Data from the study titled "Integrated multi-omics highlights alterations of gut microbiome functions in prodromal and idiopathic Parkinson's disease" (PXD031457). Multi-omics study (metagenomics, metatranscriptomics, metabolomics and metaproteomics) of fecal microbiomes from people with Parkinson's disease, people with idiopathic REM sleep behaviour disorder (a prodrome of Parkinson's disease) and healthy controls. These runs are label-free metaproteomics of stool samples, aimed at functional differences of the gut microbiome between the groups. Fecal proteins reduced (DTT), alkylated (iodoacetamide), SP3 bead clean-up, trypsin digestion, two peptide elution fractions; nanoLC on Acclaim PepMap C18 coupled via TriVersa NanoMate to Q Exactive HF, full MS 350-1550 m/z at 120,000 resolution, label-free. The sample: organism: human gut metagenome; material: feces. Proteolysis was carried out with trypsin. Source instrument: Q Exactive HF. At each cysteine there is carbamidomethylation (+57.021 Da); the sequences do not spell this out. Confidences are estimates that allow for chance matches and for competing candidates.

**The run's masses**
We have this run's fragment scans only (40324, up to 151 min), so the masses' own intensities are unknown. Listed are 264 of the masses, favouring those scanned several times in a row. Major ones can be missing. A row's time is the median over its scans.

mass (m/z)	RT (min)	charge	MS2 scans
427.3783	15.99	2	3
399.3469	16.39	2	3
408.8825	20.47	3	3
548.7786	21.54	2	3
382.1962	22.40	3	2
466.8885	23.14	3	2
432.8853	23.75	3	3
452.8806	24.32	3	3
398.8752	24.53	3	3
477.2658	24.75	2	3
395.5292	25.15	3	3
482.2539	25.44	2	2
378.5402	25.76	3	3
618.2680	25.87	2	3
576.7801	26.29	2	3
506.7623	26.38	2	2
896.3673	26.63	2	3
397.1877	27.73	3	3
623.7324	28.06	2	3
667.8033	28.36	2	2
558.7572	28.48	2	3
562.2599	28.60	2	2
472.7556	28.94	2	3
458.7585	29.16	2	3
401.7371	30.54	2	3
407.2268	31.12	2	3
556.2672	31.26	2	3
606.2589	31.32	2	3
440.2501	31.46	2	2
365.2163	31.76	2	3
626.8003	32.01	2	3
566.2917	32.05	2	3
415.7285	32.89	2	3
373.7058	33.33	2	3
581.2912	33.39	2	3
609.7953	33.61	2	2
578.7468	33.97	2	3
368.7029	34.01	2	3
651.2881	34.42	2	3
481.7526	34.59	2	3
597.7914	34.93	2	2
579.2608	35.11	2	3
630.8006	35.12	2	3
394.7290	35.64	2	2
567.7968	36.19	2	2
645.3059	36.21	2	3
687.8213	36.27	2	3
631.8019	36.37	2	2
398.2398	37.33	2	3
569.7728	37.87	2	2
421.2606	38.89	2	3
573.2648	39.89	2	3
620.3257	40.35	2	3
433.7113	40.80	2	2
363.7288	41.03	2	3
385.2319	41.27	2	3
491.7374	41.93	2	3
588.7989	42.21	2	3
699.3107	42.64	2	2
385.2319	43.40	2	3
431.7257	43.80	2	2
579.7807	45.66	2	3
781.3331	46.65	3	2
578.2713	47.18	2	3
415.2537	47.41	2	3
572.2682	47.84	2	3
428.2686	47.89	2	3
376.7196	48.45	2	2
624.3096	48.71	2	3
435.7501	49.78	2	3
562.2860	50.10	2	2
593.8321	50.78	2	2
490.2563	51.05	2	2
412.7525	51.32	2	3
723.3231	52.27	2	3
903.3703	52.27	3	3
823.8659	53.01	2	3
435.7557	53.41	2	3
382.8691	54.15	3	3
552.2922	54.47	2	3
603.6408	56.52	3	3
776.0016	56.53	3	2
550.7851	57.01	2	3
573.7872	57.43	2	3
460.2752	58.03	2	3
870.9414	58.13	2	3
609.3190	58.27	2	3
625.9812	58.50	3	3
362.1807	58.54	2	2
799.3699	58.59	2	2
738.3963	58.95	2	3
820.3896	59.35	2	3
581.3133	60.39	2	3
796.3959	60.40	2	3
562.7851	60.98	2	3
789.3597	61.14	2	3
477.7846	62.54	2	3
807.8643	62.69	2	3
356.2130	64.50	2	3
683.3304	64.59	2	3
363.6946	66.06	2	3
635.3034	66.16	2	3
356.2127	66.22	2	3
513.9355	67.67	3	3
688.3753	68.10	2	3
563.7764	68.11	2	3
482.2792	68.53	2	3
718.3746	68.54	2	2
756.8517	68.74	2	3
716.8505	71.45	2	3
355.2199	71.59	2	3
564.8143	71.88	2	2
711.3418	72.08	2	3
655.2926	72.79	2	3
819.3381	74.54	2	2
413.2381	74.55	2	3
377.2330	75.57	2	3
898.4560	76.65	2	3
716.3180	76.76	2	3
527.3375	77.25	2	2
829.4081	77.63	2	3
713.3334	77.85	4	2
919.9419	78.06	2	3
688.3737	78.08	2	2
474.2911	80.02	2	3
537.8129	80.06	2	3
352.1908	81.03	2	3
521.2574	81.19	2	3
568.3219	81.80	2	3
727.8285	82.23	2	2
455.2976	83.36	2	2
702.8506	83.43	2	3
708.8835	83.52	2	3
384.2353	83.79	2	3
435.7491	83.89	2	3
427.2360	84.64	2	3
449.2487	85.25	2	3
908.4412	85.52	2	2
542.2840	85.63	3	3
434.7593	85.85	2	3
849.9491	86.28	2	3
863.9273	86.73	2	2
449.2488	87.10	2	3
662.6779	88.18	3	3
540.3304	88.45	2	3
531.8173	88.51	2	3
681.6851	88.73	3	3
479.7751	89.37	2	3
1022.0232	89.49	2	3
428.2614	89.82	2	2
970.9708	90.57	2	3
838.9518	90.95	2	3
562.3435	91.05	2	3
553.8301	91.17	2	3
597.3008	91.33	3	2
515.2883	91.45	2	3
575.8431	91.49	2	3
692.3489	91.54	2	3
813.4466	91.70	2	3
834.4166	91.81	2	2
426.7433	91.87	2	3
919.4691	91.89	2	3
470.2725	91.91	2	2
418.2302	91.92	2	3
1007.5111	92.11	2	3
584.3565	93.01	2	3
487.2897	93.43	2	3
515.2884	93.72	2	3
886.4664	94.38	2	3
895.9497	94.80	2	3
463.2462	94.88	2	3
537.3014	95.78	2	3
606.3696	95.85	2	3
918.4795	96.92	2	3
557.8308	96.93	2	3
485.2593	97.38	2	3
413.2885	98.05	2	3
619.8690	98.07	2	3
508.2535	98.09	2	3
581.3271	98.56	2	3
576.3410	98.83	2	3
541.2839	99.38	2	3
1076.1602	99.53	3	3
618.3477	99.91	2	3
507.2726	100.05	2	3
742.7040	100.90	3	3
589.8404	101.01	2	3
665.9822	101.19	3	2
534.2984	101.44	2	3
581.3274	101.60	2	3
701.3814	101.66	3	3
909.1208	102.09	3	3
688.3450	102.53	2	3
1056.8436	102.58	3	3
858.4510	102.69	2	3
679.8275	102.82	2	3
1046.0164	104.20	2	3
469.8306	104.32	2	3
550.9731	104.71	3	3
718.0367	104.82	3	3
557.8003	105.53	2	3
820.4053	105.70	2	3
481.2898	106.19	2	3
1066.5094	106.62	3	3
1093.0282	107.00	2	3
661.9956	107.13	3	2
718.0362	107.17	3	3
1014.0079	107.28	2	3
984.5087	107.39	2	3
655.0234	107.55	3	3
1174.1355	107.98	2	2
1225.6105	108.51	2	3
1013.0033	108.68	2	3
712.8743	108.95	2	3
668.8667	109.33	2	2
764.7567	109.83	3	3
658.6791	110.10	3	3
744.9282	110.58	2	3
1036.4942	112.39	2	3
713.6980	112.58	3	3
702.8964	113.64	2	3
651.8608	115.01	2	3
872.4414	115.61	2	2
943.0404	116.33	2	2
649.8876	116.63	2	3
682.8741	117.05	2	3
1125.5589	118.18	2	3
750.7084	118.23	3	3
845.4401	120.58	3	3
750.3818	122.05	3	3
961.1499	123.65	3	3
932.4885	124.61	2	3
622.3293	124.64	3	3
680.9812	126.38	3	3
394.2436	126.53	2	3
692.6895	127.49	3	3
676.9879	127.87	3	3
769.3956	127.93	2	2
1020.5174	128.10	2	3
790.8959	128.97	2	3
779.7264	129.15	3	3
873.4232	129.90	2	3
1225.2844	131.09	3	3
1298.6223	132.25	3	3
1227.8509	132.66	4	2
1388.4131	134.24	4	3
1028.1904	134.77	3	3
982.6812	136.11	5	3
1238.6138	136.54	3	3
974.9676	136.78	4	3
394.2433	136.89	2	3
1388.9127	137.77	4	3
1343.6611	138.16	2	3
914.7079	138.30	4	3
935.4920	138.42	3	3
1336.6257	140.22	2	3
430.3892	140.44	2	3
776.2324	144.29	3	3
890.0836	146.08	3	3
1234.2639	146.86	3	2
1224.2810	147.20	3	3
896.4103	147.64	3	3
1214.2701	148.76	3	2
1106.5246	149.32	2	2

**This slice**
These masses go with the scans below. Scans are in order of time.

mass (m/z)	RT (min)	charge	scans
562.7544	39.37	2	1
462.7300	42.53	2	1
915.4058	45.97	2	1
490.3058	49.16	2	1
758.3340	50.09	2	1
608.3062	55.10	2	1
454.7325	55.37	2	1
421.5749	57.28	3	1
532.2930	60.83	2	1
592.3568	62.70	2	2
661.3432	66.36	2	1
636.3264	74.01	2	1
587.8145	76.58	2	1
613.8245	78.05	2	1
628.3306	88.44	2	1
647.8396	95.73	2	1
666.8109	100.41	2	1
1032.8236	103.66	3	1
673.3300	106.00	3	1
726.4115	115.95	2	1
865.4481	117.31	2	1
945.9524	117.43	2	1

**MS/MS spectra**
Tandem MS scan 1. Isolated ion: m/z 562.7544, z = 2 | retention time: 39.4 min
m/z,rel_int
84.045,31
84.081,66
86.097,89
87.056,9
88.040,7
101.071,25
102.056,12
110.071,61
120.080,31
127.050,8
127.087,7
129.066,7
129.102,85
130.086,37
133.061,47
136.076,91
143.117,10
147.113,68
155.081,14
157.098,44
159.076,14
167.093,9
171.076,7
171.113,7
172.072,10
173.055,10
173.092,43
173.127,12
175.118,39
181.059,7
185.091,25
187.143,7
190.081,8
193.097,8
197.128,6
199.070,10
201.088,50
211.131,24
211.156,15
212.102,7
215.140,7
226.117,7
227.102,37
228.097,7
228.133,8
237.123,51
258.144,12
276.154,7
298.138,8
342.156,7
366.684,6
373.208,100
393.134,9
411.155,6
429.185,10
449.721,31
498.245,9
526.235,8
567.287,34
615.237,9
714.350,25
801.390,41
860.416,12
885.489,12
Peaks accounted for: a1 at 84.045 | immonium K-NH3 at 84.081 | immonium D at 88.040 | immonium Q at 101.071 | immonium E at 102.056 | immonium H at 110.071 | immonium F at 120.080 | y1-H2O at 129.102 | y1-NH3 at 130.086 | y1 at 147.113 | a2 at 199.070 | y2-H2O at 258.144 | y2 at 276.154 | int FGH at 342.156 | y3 at 373.208 | b4-H2O at 393.134 | b4 at 411.155 | int SFGH at 429.185 | y8++ at 449.721 | int PSFGH at 526.235 | y5 at 567.287 | b6 at 615.237 | y6 at 714.350 | y7 at 801.390
Suggested sequence: [-17.0265]-QDPSFGHPEK
Estimated probability: 99%

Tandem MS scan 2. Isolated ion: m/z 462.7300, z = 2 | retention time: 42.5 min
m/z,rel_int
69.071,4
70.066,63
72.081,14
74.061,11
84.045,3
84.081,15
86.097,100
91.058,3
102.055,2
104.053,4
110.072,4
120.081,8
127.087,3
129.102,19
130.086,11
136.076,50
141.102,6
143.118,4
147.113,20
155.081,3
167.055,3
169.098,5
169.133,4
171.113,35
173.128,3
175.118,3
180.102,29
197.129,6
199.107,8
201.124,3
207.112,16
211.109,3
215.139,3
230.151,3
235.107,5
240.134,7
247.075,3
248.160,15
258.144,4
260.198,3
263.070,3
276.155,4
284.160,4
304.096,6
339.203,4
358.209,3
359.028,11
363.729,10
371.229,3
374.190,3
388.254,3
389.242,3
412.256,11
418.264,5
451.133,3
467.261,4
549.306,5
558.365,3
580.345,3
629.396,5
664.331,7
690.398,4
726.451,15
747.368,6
Peaks accounted for: immonium T at 74.061 | immonium K-NH3 at 84.081 | immonium L/I at 86.097 | immonium M at 104.053 | y1-H2O at 129.102 | y1-NH3 at 130.086 | y1 at 147.113 | b2-CH4SO at 197.129 | y4-NH3++ at 201.124 | y2-H2O at 230.151 | y2 at 248.160 | int DMG at 304.096 | y4 at 418.264 | int M[+15.9949]DMG at 451.133 | y5 at 549.306 | y6 at 664.331 | y7-CH4SO at 747.368
Suggested sequence: IM[+15.9949]DMGITK
Estimated probability: 98%

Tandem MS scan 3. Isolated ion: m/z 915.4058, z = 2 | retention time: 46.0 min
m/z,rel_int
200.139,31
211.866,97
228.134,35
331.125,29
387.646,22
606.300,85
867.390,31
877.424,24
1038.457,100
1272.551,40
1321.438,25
Peaks accounted for: a2 at 200.139 | b2 at 228.134 | int SQD at 331.125 | y5 at 606.300 | y8 at 867.390 | y10 at 1038.457 | y12 at 1272.551
Suggested sequence: NLSQDAYGNSSSPGYNR
Estimated probability: 90%

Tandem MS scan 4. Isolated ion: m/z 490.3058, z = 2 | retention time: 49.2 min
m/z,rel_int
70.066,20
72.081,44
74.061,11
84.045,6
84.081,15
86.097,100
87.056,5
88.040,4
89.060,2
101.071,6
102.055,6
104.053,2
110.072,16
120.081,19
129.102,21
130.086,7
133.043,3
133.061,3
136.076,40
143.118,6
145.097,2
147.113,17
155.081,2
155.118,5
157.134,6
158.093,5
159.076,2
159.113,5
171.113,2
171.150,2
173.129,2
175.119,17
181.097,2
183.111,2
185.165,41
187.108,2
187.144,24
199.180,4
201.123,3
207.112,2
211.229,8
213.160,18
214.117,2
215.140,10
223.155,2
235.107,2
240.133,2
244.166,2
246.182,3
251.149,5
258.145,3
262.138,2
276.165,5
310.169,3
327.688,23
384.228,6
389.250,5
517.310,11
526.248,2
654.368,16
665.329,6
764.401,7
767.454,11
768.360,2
Peaks accounted for: immonium V at 72.081 | immonium T at 74.061 | immonium Q-NH3 at 84.045 | immonium L/I at 86.097 | immonium Q at 101.071 | immonium H at 110.072 | y1-NH3 at 158.093 | y1 at 175.119 | a2 at 185.165 | int LT-CO at 187.144 | b2 at 213.160 | int LT at 215.140 | int LH-CO at 223.155 | int LH at 251.149 | y2 at 276.165 | y5++ at 327.688 | y6++ at 384.228 | y3 at 389.250 | y4 at 517.310 | y5 at 654.368 | y6 at 767.454
Suggested sequence: LVLHQLTR
Estimated probability: 99%

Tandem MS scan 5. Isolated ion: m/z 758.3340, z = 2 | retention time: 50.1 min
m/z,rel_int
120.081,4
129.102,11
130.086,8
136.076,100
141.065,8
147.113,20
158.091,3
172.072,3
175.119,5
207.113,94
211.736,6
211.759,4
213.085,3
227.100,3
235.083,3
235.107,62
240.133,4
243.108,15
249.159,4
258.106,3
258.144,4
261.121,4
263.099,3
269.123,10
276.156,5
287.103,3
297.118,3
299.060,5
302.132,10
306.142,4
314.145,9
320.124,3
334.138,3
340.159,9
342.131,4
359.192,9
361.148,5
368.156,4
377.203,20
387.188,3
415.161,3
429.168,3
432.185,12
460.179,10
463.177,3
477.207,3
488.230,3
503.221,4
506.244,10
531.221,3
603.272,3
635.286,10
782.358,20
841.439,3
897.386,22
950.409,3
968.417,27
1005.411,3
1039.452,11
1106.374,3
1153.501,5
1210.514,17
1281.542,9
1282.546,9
Peaks accounted for: immonium F at 120.081 | y1-H2O at 129.102 | y1-NH3 at 130.086 | immonium Y at 136.076 | y1 at 147.113 | int GN at 172.072 | a2 at 207.113 | b2 at 235.107 | int AGN at 243.108 | int AAD at 258.106 | y2-H2O at 258.144 | int DF at 263.099 | y2 at 276.156 | b3 at 306.142 | int AGNA at 314.145 | int ADF at 334.138 | y3-H2O at 359.192 | y3 at 377.203 | b5-NH3 at 460.179 | int ADFE at 463.177 | b5 at 477.207 | y4-H2O at 488.230 | y4 at 506.244 | b6-NH3 at 531.221 | y5 at 635.286 | y6 at 782.358 | y7 at 897.386 | y8-H2O at 950.409 | y8 at 968.417 | y9 at 1039.452 | y10 at 1153.501 | y11 at 1210.514 | y12 at 1281.542 | y12 iso1 at 1282.546
Suggested sequence: AYAGNAADFEETEK
Estimated probability: 99%

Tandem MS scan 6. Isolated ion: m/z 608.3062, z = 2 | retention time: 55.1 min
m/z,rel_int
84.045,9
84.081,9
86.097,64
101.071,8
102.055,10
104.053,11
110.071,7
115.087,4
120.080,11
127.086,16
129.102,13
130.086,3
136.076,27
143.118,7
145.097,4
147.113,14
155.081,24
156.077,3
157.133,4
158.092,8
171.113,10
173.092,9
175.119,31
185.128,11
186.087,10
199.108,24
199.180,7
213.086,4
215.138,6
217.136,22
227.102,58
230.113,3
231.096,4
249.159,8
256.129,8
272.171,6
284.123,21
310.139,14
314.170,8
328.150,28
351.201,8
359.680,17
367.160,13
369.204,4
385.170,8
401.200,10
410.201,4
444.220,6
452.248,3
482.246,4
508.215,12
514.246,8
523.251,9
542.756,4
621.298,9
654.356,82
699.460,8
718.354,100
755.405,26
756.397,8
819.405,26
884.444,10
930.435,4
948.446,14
Peaks accounted for: immonium E-H2O at 84.045 | immonium L/I at 86.097 | immonium E at 102.055 | immonium M at 104.053 | a2 at 143.118 | y1-NH3 at 158.092 | b2 at 171.113 | y1 at 175.119 | int GPE at 284.123 | int PET-H2O at 310.139 | int PET at 328.150 | y6++ at 359.680 | int GPET at 385.170 | y7-H2O++ at 401.200 | y7++ at 410.201 | y4-CH4SO at 444.220 | y4 at 508.215 | y9-H2O++ at 514.246 | y9++ at 523.251 | y10-H2O++ at 542.756 | y5 at 621.298 | y6-CH4SO at 654.356 | y6 at 718.354 | y7-CH4SO at 755.405 | y7-CH4SO iso1 at 756.397 | y7 at 819.405 | y8-CH4SO at 884.444 | y8-H2O at 930.435 | y8 at 948.446
Suggested sequence: LGPETPLAM[+15.9949]DR
Estimated probability: 99%

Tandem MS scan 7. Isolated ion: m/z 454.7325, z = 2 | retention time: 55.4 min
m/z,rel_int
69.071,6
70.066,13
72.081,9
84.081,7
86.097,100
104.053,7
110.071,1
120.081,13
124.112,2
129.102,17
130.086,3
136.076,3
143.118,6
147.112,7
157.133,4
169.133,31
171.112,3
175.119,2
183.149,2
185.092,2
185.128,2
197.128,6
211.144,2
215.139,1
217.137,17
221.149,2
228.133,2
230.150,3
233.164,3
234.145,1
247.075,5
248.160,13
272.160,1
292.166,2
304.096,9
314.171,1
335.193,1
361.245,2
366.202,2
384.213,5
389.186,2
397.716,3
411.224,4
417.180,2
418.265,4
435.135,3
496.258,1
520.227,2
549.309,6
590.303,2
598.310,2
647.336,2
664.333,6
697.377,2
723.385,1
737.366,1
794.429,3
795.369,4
Compared with scan 2, the neutral mass is about 16.00 Da lighter. The peaks in common include scan 2's y1, y2, y4, y5 and y6.
Peaks accounted for: immonium K-NH3 at 84.081 | immonium L/I at 86.097 | immonium M at 104.053 | y1-H2O at 129.102 | y1-NH3 at 130.086 | int GI-CO at 143.118 | y1 at 147.112 | int GI at 171.112 | int IT-H2O at 197.128 | int IT at 215.139 | a2 at 217.137 | y2-H2O at 230.150 | int MD at 247.075 | y2 at 248.160 | int GIT at 272.160 | int DMG at 304.096 | y3 at 361.245 | y7-H2O++ at 389.186 | int DMGI at 417.180 | y4 at 418.265 | int MDMG at 435.135 | y5 at 549.309 | y6 at 664.333 | y7 at 795.369
Suggested sequence: IMDMGITK
Estimated probability: 99%

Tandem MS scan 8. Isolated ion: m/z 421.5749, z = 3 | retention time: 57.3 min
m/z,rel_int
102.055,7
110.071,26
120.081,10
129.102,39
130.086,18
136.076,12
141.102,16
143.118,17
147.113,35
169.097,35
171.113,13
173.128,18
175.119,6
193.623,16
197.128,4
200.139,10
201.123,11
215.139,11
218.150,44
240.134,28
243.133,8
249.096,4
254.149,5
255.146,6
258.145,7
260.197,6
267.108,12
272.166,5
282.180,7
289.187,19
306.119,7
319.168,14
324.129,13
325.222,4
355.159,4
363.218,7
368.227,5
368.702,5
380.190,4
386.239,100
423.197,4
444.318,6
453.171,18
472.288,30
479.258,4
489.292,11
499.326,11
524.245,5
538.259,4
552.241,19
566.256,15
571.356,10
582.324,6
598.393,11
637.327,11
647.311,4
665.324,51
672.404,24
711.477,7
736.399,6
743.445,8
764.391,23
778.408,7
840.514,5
Peaks accounted for: immonium E at 102.055 | immonium H at 110.071 | a2 at 129.102 | y1-NH3 at 130.086 | int PA-CO at 141.102 | y1 at 147.113 | int PA at 169.097 | y4++ at 193.623 | y2-H2O at 200.139 | y2-NH3 at 201.123 | int EL-CO at 215.139 | y2 at 218.150 | int PAA at 240.134 | int EL at 243.133 | int EH-H2O at 249.096 | a3 at 258.145 | int EH at 267.108 | int IPA at 282.180 | y3 at 289.187 | int GEH-H2O at 306.119 | int GEH at 324.129 | y4-H2O at 368.227 | int HEL at 380.190 | y4 at 386.239 | b4 at 423.197 | int GEHE at 453.171 | int HELV at 479.258 | y9++ at 489.292 | y5 at 499.326 | a5 at 524.245 | b5 at 552.241 | y11++ at 582.324 | y6 at 598.393 | a6 at 637.327 | b6-H2O at 647.311 | b6 at 665.324 | y7 at 711.477 | a7 at 736.399 | b7 at 764.391 | y8 at 840.514
Suggested sequence: VGEHELVIPAAK
Estimated probability: 99%

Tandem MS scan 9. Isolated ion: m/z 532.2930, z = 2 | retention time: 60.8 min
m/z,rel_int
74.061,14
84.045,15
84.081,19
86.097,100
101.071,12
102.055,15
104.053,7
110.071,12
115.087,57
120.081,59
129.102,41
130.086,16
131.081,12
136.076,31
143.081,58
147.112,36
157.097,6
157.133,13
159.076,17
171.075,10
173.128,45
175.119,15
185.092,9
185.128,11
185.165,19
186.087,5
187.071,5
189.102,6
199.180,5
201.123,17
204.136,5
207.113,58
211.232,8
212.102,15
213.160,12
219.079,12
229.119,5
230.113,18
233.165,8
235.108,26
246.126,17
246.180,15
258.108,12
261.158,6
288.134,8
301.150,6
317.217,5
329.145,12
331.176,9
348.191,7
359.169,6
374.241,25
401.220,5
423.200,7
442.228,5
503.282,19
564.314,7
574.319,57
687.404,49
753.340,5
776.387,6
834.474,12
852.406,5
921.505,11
Peaks accounted for: immonium E-H2O at 84.045 | immonium K-NH3 at 84.081 | immonium L/I at 86.097 | immonium E at 102.055 | a2 at 115.087 | immonium F at 120.081 | y1-H2O at 129.102 | y1-NH3 at 130.086 | int AS-CO at 131.081 | b2 at 143.081 | y1 at 147.112 | int LA-CO at 157.133 | int AS at 159.076 | int LA at 185.128 | int EG at 187.071 | int SF-CO at 207.113 | b3-H2O at 212.102 | b3 at 230.113 | int FL-CO at 233.165 | int SF at 235.108 | y2 at 246.180 | int AEG at 258.108 | int FL at 261.158 | y3 at 317.217 | int AEGA at 329.145 | int SFL at 348.191 | b4-H2O at 359.169 | y4 at 374.241 | y5 at 503.282 | y6 at 574.319 | y7 at 687.404 | y8 at 834.474 | y9 at 921.505
Suggested sequence: AASFLAEGAVK
Estimated probability: 99%

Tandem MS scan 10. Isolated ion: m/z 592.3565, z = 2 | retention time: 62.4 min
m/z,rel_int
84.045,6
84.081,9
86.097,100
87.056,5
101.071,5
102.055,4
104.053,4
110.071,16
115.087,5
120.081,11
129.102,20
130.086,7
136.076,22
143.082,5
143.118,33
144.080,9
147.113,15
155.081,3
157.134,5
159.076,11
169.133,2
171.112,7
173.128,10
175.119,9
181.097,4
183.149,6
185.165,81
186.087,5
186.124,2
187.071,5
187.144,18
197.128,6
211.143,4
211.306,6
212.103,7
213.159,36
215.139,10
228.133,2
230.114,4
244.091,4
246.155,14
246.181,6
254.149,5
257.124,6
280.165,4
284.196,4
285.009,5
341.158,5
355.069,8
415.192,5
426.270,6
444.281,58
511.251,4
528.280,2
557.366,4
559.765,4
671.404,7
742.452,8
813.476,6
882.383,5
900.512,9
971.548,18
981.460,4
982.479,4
Peaks accounted for: immonium K-NH3 at 84.081 | immonium L/I at 86.097 | immonium N at 87.056 | int AA-CO at 115.087 | y1-H2O at 129.102 | y1-NH3 at 130.086 | int AA at 143.082 | y1 at 147.113 | int AS at 159.076 | int IP-CO at 183.149 | a2 at 185.165 | int AN at 186.087 | int IP at 211.143 | int ASA-H2O at 212.103 | b2 at 213.159 | int NI at 228.133 | int ASA at 230.114 | y2 at 246.181 | int AAN at 257.124 | b3 at 284.196 | y4-H2O at 426.270 | y4 at 444.281 | y5 at 557.366 | y6 at 671.404 | y7 at 742.452 | y8 at 813.476 | y9 at 900.512 | y10 at 971.548
Suggested sequence: VIASAANIPTVK
Estimated probability: 99%

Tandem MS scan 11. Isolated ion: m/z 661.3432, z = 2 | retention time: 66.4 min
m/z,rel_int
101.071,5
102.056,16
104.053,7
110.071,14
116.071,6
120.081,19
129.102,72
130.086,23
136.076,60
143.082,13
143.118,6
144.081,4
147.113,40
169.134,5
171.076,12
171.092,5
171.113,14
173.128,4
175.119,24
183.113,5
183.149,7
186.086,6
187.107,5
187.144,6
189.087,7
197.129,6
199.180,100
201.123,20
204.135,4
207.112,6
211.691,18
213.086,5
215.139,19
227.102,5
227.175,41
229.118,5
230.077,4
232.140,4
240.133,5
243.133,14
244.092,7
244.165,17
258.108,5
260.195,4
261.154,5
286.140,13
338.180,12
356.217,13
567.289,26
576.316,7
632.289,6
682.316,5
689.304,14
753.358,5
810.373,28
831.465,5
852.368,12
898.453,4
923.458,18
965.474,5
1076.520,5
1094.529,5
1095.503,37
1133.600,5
Peaks accounted for: immonium Y at 136.076 | y1 at 175.119 | a2 at 199.180 | b2 at 227.175 | int GAD at 244.092 | int IGD at 286.140 | y2 at 338.180 | y5 at 567.289 | y6 at 682.316 | y7 at 753.358 | y8 at 810.373 | y9 at 923.458 | y11 at 1095.503
Suggested sequence: LIGDLGADGATYR
Estimated probability: 95%

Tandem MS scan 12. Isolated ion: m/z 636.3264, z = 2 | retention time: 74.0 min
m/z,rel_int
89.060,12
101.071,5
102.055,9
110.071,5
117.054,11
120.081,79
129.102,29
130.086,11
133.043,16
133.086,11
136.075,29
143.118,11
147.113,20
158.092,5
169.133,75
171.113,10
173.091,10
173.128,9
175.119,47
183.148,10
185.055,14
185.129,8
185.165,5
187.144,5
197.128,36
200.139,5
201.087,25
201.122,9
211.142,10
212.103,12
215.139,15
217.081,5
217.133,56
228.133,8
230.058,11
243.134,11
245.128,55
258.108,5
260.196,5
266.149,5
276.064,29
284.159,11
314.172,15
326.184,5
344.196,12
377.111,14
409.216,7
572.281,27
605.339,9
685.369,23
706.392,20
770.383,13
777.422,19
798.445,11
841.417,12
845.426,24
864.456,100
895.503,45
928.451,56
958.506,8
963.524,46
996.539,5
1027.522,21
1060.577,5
Peaks accounted for: immonium F at 120.081 | immonium Y at 136.075 | y1-NH3 at 158.092 | y1 at 175.119 | a2 at 217.133 | b2 at 245.128 | int PVS-H2O at 266.149 | int PVS at 284.159 | b3-H2O at 326.184 | b3 at 344.196 | y5-CH4SO at 605.339 | y6-CH4SO at 706.392 | y6 at 770.383 | y7-CH4SO at 777.422 | y7 at 841.417 | y8-CH4SO at 864.456 | y8 at 928.451 | y9-CH4SO at 963.524 | y9 at 1027.522 | y10-CH4SO at 1060.577
Suggested sequence: FPVSATAM[+15.9949]LYR
Estimated probability: 99%

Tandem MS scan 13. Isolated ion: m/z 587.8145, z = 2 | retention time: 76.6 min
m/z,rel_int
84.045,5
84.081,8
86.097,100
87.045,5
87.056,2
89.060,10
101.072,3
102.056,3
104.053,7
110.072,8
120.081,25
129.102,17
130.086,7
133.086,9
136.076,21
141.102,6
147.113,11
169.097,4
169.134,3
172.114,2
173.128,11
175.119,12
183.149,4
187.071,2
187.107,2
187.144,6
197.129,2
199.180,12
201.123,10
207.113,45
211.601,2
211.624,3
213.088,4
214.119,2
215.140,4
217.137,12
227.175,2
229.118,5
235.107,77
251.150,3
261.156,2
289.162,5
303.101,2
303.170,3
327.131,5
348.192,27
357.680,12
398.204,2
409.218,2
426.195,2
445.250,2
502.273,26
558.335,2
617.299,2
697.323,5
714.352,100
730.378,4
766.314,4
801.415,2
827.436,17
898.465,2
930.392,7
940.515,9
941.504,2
Peaks accounted for: immonium L/I at 86.097 | immonium N at 87.056 | immonium F at 120.081 | y1 at 175.119 | int II-CO at 199.180 | a2 at 207.113 | int PD at 213.088 | int NV at 214.119 | int II at 227.175 | b2 at 235.107 | int FI at 261.156 | y3 at 289.162 | int PDN at 327.131 | b3 at 348.192 | y7++ at 357.680 | int PDNV at 426.195 | y5 at 502.273 | y6 at 617.299 | y7-NH3 at 697.323 | y7 at 714.352 | y8 at 827.436 | y9 at 940.515 | y9 iso1 at 941.504
Suggested sequence: SFIIPDNVGGR
Estimated probability: 99%

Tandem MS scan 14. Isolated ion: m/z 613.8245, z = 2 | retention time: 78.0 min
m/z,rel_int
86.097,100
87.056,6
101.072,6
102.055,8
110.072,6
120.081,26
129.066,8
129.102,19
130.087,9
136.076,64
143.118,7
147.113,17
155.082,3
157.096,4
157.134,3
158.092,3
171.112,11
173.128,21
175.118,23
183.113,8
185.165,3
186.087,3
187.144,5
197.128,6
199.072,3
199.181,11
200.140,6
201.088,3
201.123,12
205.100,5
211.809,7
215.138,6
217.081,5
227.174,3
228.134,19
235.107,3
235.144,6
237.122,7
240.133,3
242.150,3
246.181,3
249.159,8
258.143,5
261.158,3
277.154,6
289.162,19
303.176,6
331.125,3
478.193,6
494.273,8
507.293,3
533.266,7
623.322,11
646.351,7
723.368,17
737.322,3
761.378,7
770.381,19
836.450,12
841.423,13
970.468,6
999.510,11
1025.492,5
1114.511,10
Peaks accounted for: immonium L/I at 86.097 | immonium N at 87.056 | a2 at 101.072 | immonium F at 120.081 | b2 at 129.066 | y1-H2O at 129.102 | y1-NH3 at 130.087 | immonium Y at 136.076 | y1 at 147.113 | int GV at 157.096 | int LT-CO at 187.144 | int LT-H2O at 197.128 | int TD-H2O at 199.072 | a3 at 200.140 | int LT at 215.138 | int TD at 217.081 | b3 at 228.134 | y2 at 246.181 | int YL-CO at 249.159 | int YL at 277.154 | int TDN at 331.125 | int TDNF at 478.193 | y4 at 507.293 | y6 at 723.368 | y7 at 836.450 | y8 at 999.510
Suggested sequence: AGVYLTDNFVK
Estimated probability: 99%

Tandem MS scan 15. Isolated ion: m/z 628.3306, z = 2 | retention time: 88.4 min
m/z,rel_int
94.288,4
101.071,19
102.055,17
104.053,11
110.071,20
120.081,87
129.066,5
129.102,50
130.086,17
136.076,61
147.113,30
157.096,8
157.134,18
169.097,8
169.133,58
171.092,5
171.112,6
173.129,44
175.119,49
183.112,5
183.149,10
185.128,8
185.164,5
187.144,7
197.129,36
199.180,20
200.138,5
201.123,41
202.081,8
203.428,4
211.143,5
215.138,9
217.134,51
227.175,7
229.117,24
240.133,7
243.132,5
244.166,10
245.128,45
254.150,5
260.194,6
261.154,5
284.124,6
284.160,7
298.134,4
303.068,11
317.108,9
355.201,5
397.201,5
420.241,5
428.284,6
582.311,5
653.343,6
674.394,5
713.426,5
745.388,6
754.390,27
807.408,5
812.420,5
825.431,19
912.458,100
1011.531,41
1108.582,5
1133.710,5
Compared with scan 12, this peptide measures about 15.99 Da lighter. The peaks in common include scan 12's b2 and y1. Moved by the same mass: that scan's y6 to 754.390, y7 to 825.431, y8 to 912.458, y9 to 1011.531.
Peaks accounted for: immonium M at 104.053 | immonium F at 120.081 | immonium Y at 136.076 | int PV-CO at 169.133 | y1 at 175.119 | int PV at 197.129 | a2 at 217.134 | b2 at 245.128 | int PVS at 284.160 | int PVSA at 355.201 | y4 at 582.311 | y5 at 653.343 | y6 at 754.390 | y7-H2O at 807.408 | y7 at 825.431 | y8 at 912.458 | y9 at 1011.531 | y10 at 1108.582
Suggested sequence: FPVSATAMLYR
Estimated probability: 99%

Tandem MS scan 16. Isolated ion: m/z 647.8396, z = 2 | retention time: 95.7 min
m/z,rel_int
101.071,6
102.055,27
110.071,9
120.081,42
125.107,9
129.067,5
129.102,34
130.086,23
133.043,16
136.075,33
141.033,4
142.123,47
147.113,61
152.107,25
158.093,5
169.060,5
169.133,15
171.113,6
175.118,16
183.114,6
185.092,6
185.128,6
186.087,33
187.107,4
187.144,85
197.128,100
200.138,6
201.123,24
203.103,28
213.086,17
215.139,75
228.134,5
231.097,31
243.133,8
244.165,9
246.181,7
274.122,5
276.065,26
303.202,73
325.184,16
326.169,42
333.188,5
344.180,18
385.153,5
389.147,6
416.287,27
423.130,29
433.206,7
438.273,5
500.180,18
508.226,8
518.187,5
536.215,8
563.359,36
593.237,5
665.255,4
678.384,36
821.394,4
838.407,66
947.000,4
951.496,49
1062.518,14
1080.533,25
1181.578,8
Peaks accounted for: nothing assigned
Suggested sequence: no confident match

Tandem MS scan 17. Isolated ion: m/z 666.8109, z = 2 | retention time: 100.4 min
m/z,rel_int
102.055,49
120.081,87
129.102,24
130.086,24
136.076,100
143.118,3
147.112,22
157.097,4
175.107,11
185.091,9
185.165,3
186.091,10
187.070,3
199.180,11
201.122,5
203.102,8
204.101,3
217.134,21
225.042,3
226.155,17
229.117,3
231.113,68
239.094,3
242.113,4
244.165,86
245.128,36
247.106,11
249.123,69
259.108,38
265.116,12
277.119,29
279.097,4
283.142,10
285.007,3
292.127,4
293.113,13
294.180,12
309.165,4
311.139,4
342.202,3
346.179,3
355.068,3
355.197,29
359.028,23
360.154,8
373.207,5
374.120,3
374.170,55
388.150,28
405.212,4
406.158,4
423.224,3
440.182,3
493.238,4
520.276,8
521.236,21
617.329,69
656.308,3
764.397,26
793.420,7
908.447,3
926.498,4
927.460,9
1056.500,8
Peaks accounted for: a1 at 102.055 | immonium F at 120.081 | y1-H2O at 129.102 | y1-NH3 at 130.086 | immonium Y at 136.076 | y1 at 147.112 | int FP-CO at 217.134 | y2-H2O at 226.155 | y2 at 244.165 | int FP at 245.128 | a2 at 249.123 | b2-H2O at 259.108 | int EY-CO at 265.116 | b2 at 277.119 | int YF-CO at 283.142 | int EY at 293.113 | y5++ at 309.165 | int YF at 311.139 | y3-H2O at 355.197 | y3 at 373.207 | int PFE at 374.170 | b3-H2O at 388.150 | b3 at 406.158 | int FEY at 440.182 | y4 at 520.276 | int FPFE at 521.236 | y5 at 617.329 | y6 at 764.397 | y7 at 927.460 | y8 at 1056.500
Suggested sequence: EFEYFPFEPK
Estimated probability: 99%

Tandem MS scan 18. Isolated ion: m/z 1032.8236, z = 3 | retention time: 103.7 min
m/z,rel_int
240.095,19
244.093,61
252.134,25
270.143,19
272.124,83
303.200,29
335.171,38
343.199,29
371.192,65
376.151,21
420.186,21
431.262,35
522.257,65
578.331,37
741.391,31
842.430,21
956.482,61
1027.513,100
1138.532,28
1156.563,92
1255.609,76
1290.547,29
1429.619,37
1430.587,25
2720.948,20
Peaks accounted for: int NE at 244.093 | int PAT-H2O at 252.134 | int PAT at 270.143 | b3 at 272.124 | a4 at 343.199 | b4 at 371.192 | y4 at 431.262 | y5 at 578.331 | y6 at 741.391 | y7 at 842.430 | y8 at 956.482 | y9 at 1027.513 | y10 at 1156.563 | b13-NH3 at 1290.547
Suggested sequence: VDGVVANEDGTYSPATTYVEANTYFNGLK with an M+1 precursor
Estimated probability: 90%

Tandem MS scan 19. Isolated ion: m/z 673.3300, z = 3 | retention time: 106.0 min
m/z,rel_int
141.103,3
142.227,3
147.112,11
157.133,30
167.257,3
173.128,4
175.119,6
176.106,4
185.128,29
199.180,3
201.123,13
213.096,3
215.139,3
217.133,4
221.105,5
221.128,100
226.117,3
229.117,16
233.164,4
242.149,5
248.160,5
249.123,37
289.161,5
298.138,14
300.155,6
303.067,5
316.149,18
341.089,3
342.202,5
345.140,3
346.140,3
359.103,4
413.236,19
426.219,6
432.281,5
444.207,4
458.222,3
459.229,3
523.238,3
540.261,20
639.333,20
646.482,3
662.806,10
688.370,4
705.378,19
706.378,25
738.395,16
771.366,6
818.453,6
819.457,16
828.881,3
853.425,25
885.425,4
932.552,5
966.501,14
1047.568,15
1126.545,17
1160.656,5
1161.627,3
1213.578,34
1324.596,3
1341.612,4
Peaks accounted for: int SL-CO at 173.128 | y1 at 175.119 | int SL at 201.123 | a2 at 221.128 | int ID at 229.117 | int LQ at 242.149 | b2 at 249.123 | y2 at 289.161 | int IDS-H2O at 298.138 | int IDS at 316.149 | y3 at 426.219 | int DSLQ at 444.207 | b4-H2O at 459.229 | y4-NH3 at 523.238 | y4 at 540.261 | y5 at 639.333 | y11-NH3++ at 662.806 | y6 at 738.395 | y13++ at 771.366 | y14++ at 828.881 | y7 at 853.425 | y15++ at 885.425 | y8 at 966.501 | y9 at 1126.545 | y10 at 1213.578 | y11-NH3 at 1324.596 | y11 at 1341.612
Suggested sequence: TFIDSLQSCLDVVNHNR
Estimated probability: 99%

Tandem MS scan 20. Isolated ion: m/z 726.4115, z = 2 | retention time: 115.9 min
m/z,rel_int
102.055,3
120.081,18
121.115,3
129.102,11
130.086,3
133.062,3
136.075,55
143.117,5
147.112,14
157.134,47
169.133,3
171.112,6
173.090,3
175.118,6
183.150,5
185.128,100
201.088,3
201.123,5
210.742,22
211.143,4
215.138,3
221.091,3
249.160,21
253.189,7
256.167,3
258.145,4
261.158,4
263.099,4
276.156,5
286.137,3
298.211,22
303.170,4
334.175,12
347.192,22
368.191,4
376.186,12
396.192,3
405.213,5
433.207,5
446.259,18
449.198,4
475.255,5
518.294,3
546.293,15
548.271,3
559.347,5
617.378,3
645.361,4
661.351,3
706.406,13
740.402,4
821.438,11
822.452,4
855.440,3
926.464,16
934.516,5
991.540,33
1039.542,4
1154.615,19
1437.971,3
Peaks accounted for: immonium E at 102.055 | immonium F at 120.081 | y1-H2O at 129.102 | y1-NH3 at 130.086 | immonium Y at 136.075 | int GI-CO at 143.117 | y1 at 147.112 | a2 at 157.134 | int GI at 171.112 | int AE-CO at 173.090 | b2 at 185.128 | int AE at 201.088 | int YG at 221.091 | y2-H2O at 258.145 | int FL at 261.158 | int DF at 263.099 | y2 at 276.156 | int GID at 286.137 | b3 at 298.211 | int LYG at 334.175 | y3 at 347.192 | int IDF at 376.186 | int ALYG at 405.213 | int GIDF at 433.207 | y4 at 446.259 | int YGID at 449.198 | int DFLV at 475.255 | b5 at 518.294 | y5 at 559.347 | y12-NH3++ at 661.351 | y6 at 706.406 | y7 at 821.438 | y7 iso1 at 822.452 | y8 at 934.516 | y9 at 991.540 | y10 at 1154.615
Suggested sequence: IALYGIDFLVAEK
Estimated probability: 99%

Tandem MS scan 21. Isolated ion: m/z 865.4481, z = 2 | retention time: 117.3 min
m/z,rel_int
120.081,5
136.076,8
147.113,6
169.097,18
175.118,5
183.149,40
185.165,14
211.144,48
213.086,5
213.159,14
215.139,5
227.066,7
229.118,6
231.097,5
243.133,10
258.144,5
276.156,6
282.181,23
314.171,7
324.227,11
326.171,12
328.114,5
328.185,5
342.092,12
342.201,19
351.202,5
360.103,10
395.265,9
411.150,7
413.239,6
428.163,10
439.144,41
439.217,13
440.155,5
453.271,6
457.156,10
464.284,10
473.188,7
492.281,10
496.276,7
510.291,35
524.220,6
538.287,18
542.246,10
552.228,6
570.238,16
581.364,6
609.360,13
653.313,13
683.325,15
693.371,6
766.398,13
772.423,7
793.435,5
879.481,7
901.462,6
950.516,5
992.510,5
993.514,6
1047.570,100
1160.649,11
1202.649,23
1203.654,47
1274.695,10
Peaks accounted for: immonium Y at 136.076 | y1 at 147.113 | b2-H2O at 227.066 | y2-H2O at 258.144 | y2 at 276.156 | int LPA at 282.181 | int PLL at 324.227 | int DPL at 326.171 | int DDP at 328.114 | int LDV at 328.185 | b3-H2O at 342.092 | int ILD at 342.201 | b3 at 360.103 | int LLPA at 395.265 | int AILD at 413.239 | b4-H2O at 439.144 | y3 at 439.217 | b4-H2O iso1 at 440.155 | b4 at 457.156 | int PAILD at 510.291 | y4 at 538.287 | a5 at 542.246 | b5-H2O at 552.228 | b5 at 570.238 | int PAILDV at 609.360 | y5 at 653.313 | b6 at 683.325 | y6 at 766.398 | y7 at 879.481 | y8 at 950.516 | y9 at 1047.570 | y10 at 1160.649
Suggested sequence: EDDPLLPAILDVYEK
Estimated probability: 99%

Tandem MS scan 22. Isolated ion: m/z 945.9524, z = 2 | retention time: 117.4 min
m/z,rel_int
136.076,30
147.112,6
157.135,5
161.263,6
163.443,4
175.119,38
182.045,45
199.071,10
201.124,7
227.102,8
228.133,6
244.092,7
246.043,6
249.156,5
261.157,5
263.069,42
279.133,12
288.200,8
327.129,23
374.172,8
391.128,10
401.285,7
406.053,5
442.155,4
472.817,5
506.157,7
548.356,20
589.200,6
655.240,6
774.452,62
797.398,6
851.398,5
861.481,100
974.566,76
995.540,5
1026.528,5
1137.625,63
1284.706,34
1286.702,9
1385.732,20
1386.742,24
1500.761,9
Peaks accounted for: immonium Y at 136.076 | y1 at 175.119 | b2-CH4SO at 199.071 | int LS at 201.124 | int PE at 227.102 | int QD at 244.092 | int FL at 261.157 | b2 at 263.069 | y2 at 288.200 | b3-CH4SO at 327.129 | int PEF at 374.172 | b3 at 391.128 | y3 at 401.285 | b4-CH4SO at 442.155 | b4 at 506.157 | y4 at 548.356 | b5-H2O at 589.200 | y6 at 774.452 | y7 at 861.481 | y8 at 974.566 | y9 at 1137.625 | y10 at 1284.706 | y11 at 1385.732 | y11 iso1 at 1386.742 | y12 at 1500.761
Suggested sequence: DM[+15.9949]QDTFYLSPEFLLR
Estimated probability: 99%

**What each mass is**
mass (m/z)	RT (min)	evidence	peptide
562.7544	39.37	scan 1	[-17.0265]-QDPSFGHPEK
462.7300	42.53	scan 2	IM[+15.9949]DMGITK
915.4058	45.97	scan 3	NLSQDAYGNSSSPGYNR
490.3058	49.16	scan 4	LVLHQLTR
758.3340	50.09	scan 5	AYAGNAADFEETEK
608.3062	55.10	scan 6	LGPETPLAM[+15.9949]DR
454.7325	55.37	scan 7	IMDMGITK
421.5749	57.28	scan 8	VGEHELVIPAAK
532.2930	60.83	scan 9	AASFLAEGAVK
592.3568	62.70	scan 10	VIASAANIPTVK
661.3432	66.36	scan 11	LIGDLGADGATYR
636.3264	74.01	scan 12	FPVSATAM[+15.9949]LYR
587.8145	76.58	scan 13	SFIIPDNVGGR
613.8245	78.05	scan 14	AGVYLTDNFVK
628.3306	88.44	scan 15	FPVSATAMLYR
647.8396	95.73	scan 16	unknown
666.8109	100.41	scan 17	EFEYFPFEPK
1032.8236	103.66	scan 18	VDGVVANEDGTYSPATTYVEANTYFNGLK with an M+1 precursor
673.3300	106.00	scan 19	TFIDSLQSCLDVVNHNR
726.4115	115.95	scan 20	IALYGIDFLVAEK
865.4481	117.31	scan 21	EDDPLLPAILDVYEK
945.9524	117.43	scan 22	DM[+15.9949]QDTFYLSPEFLLR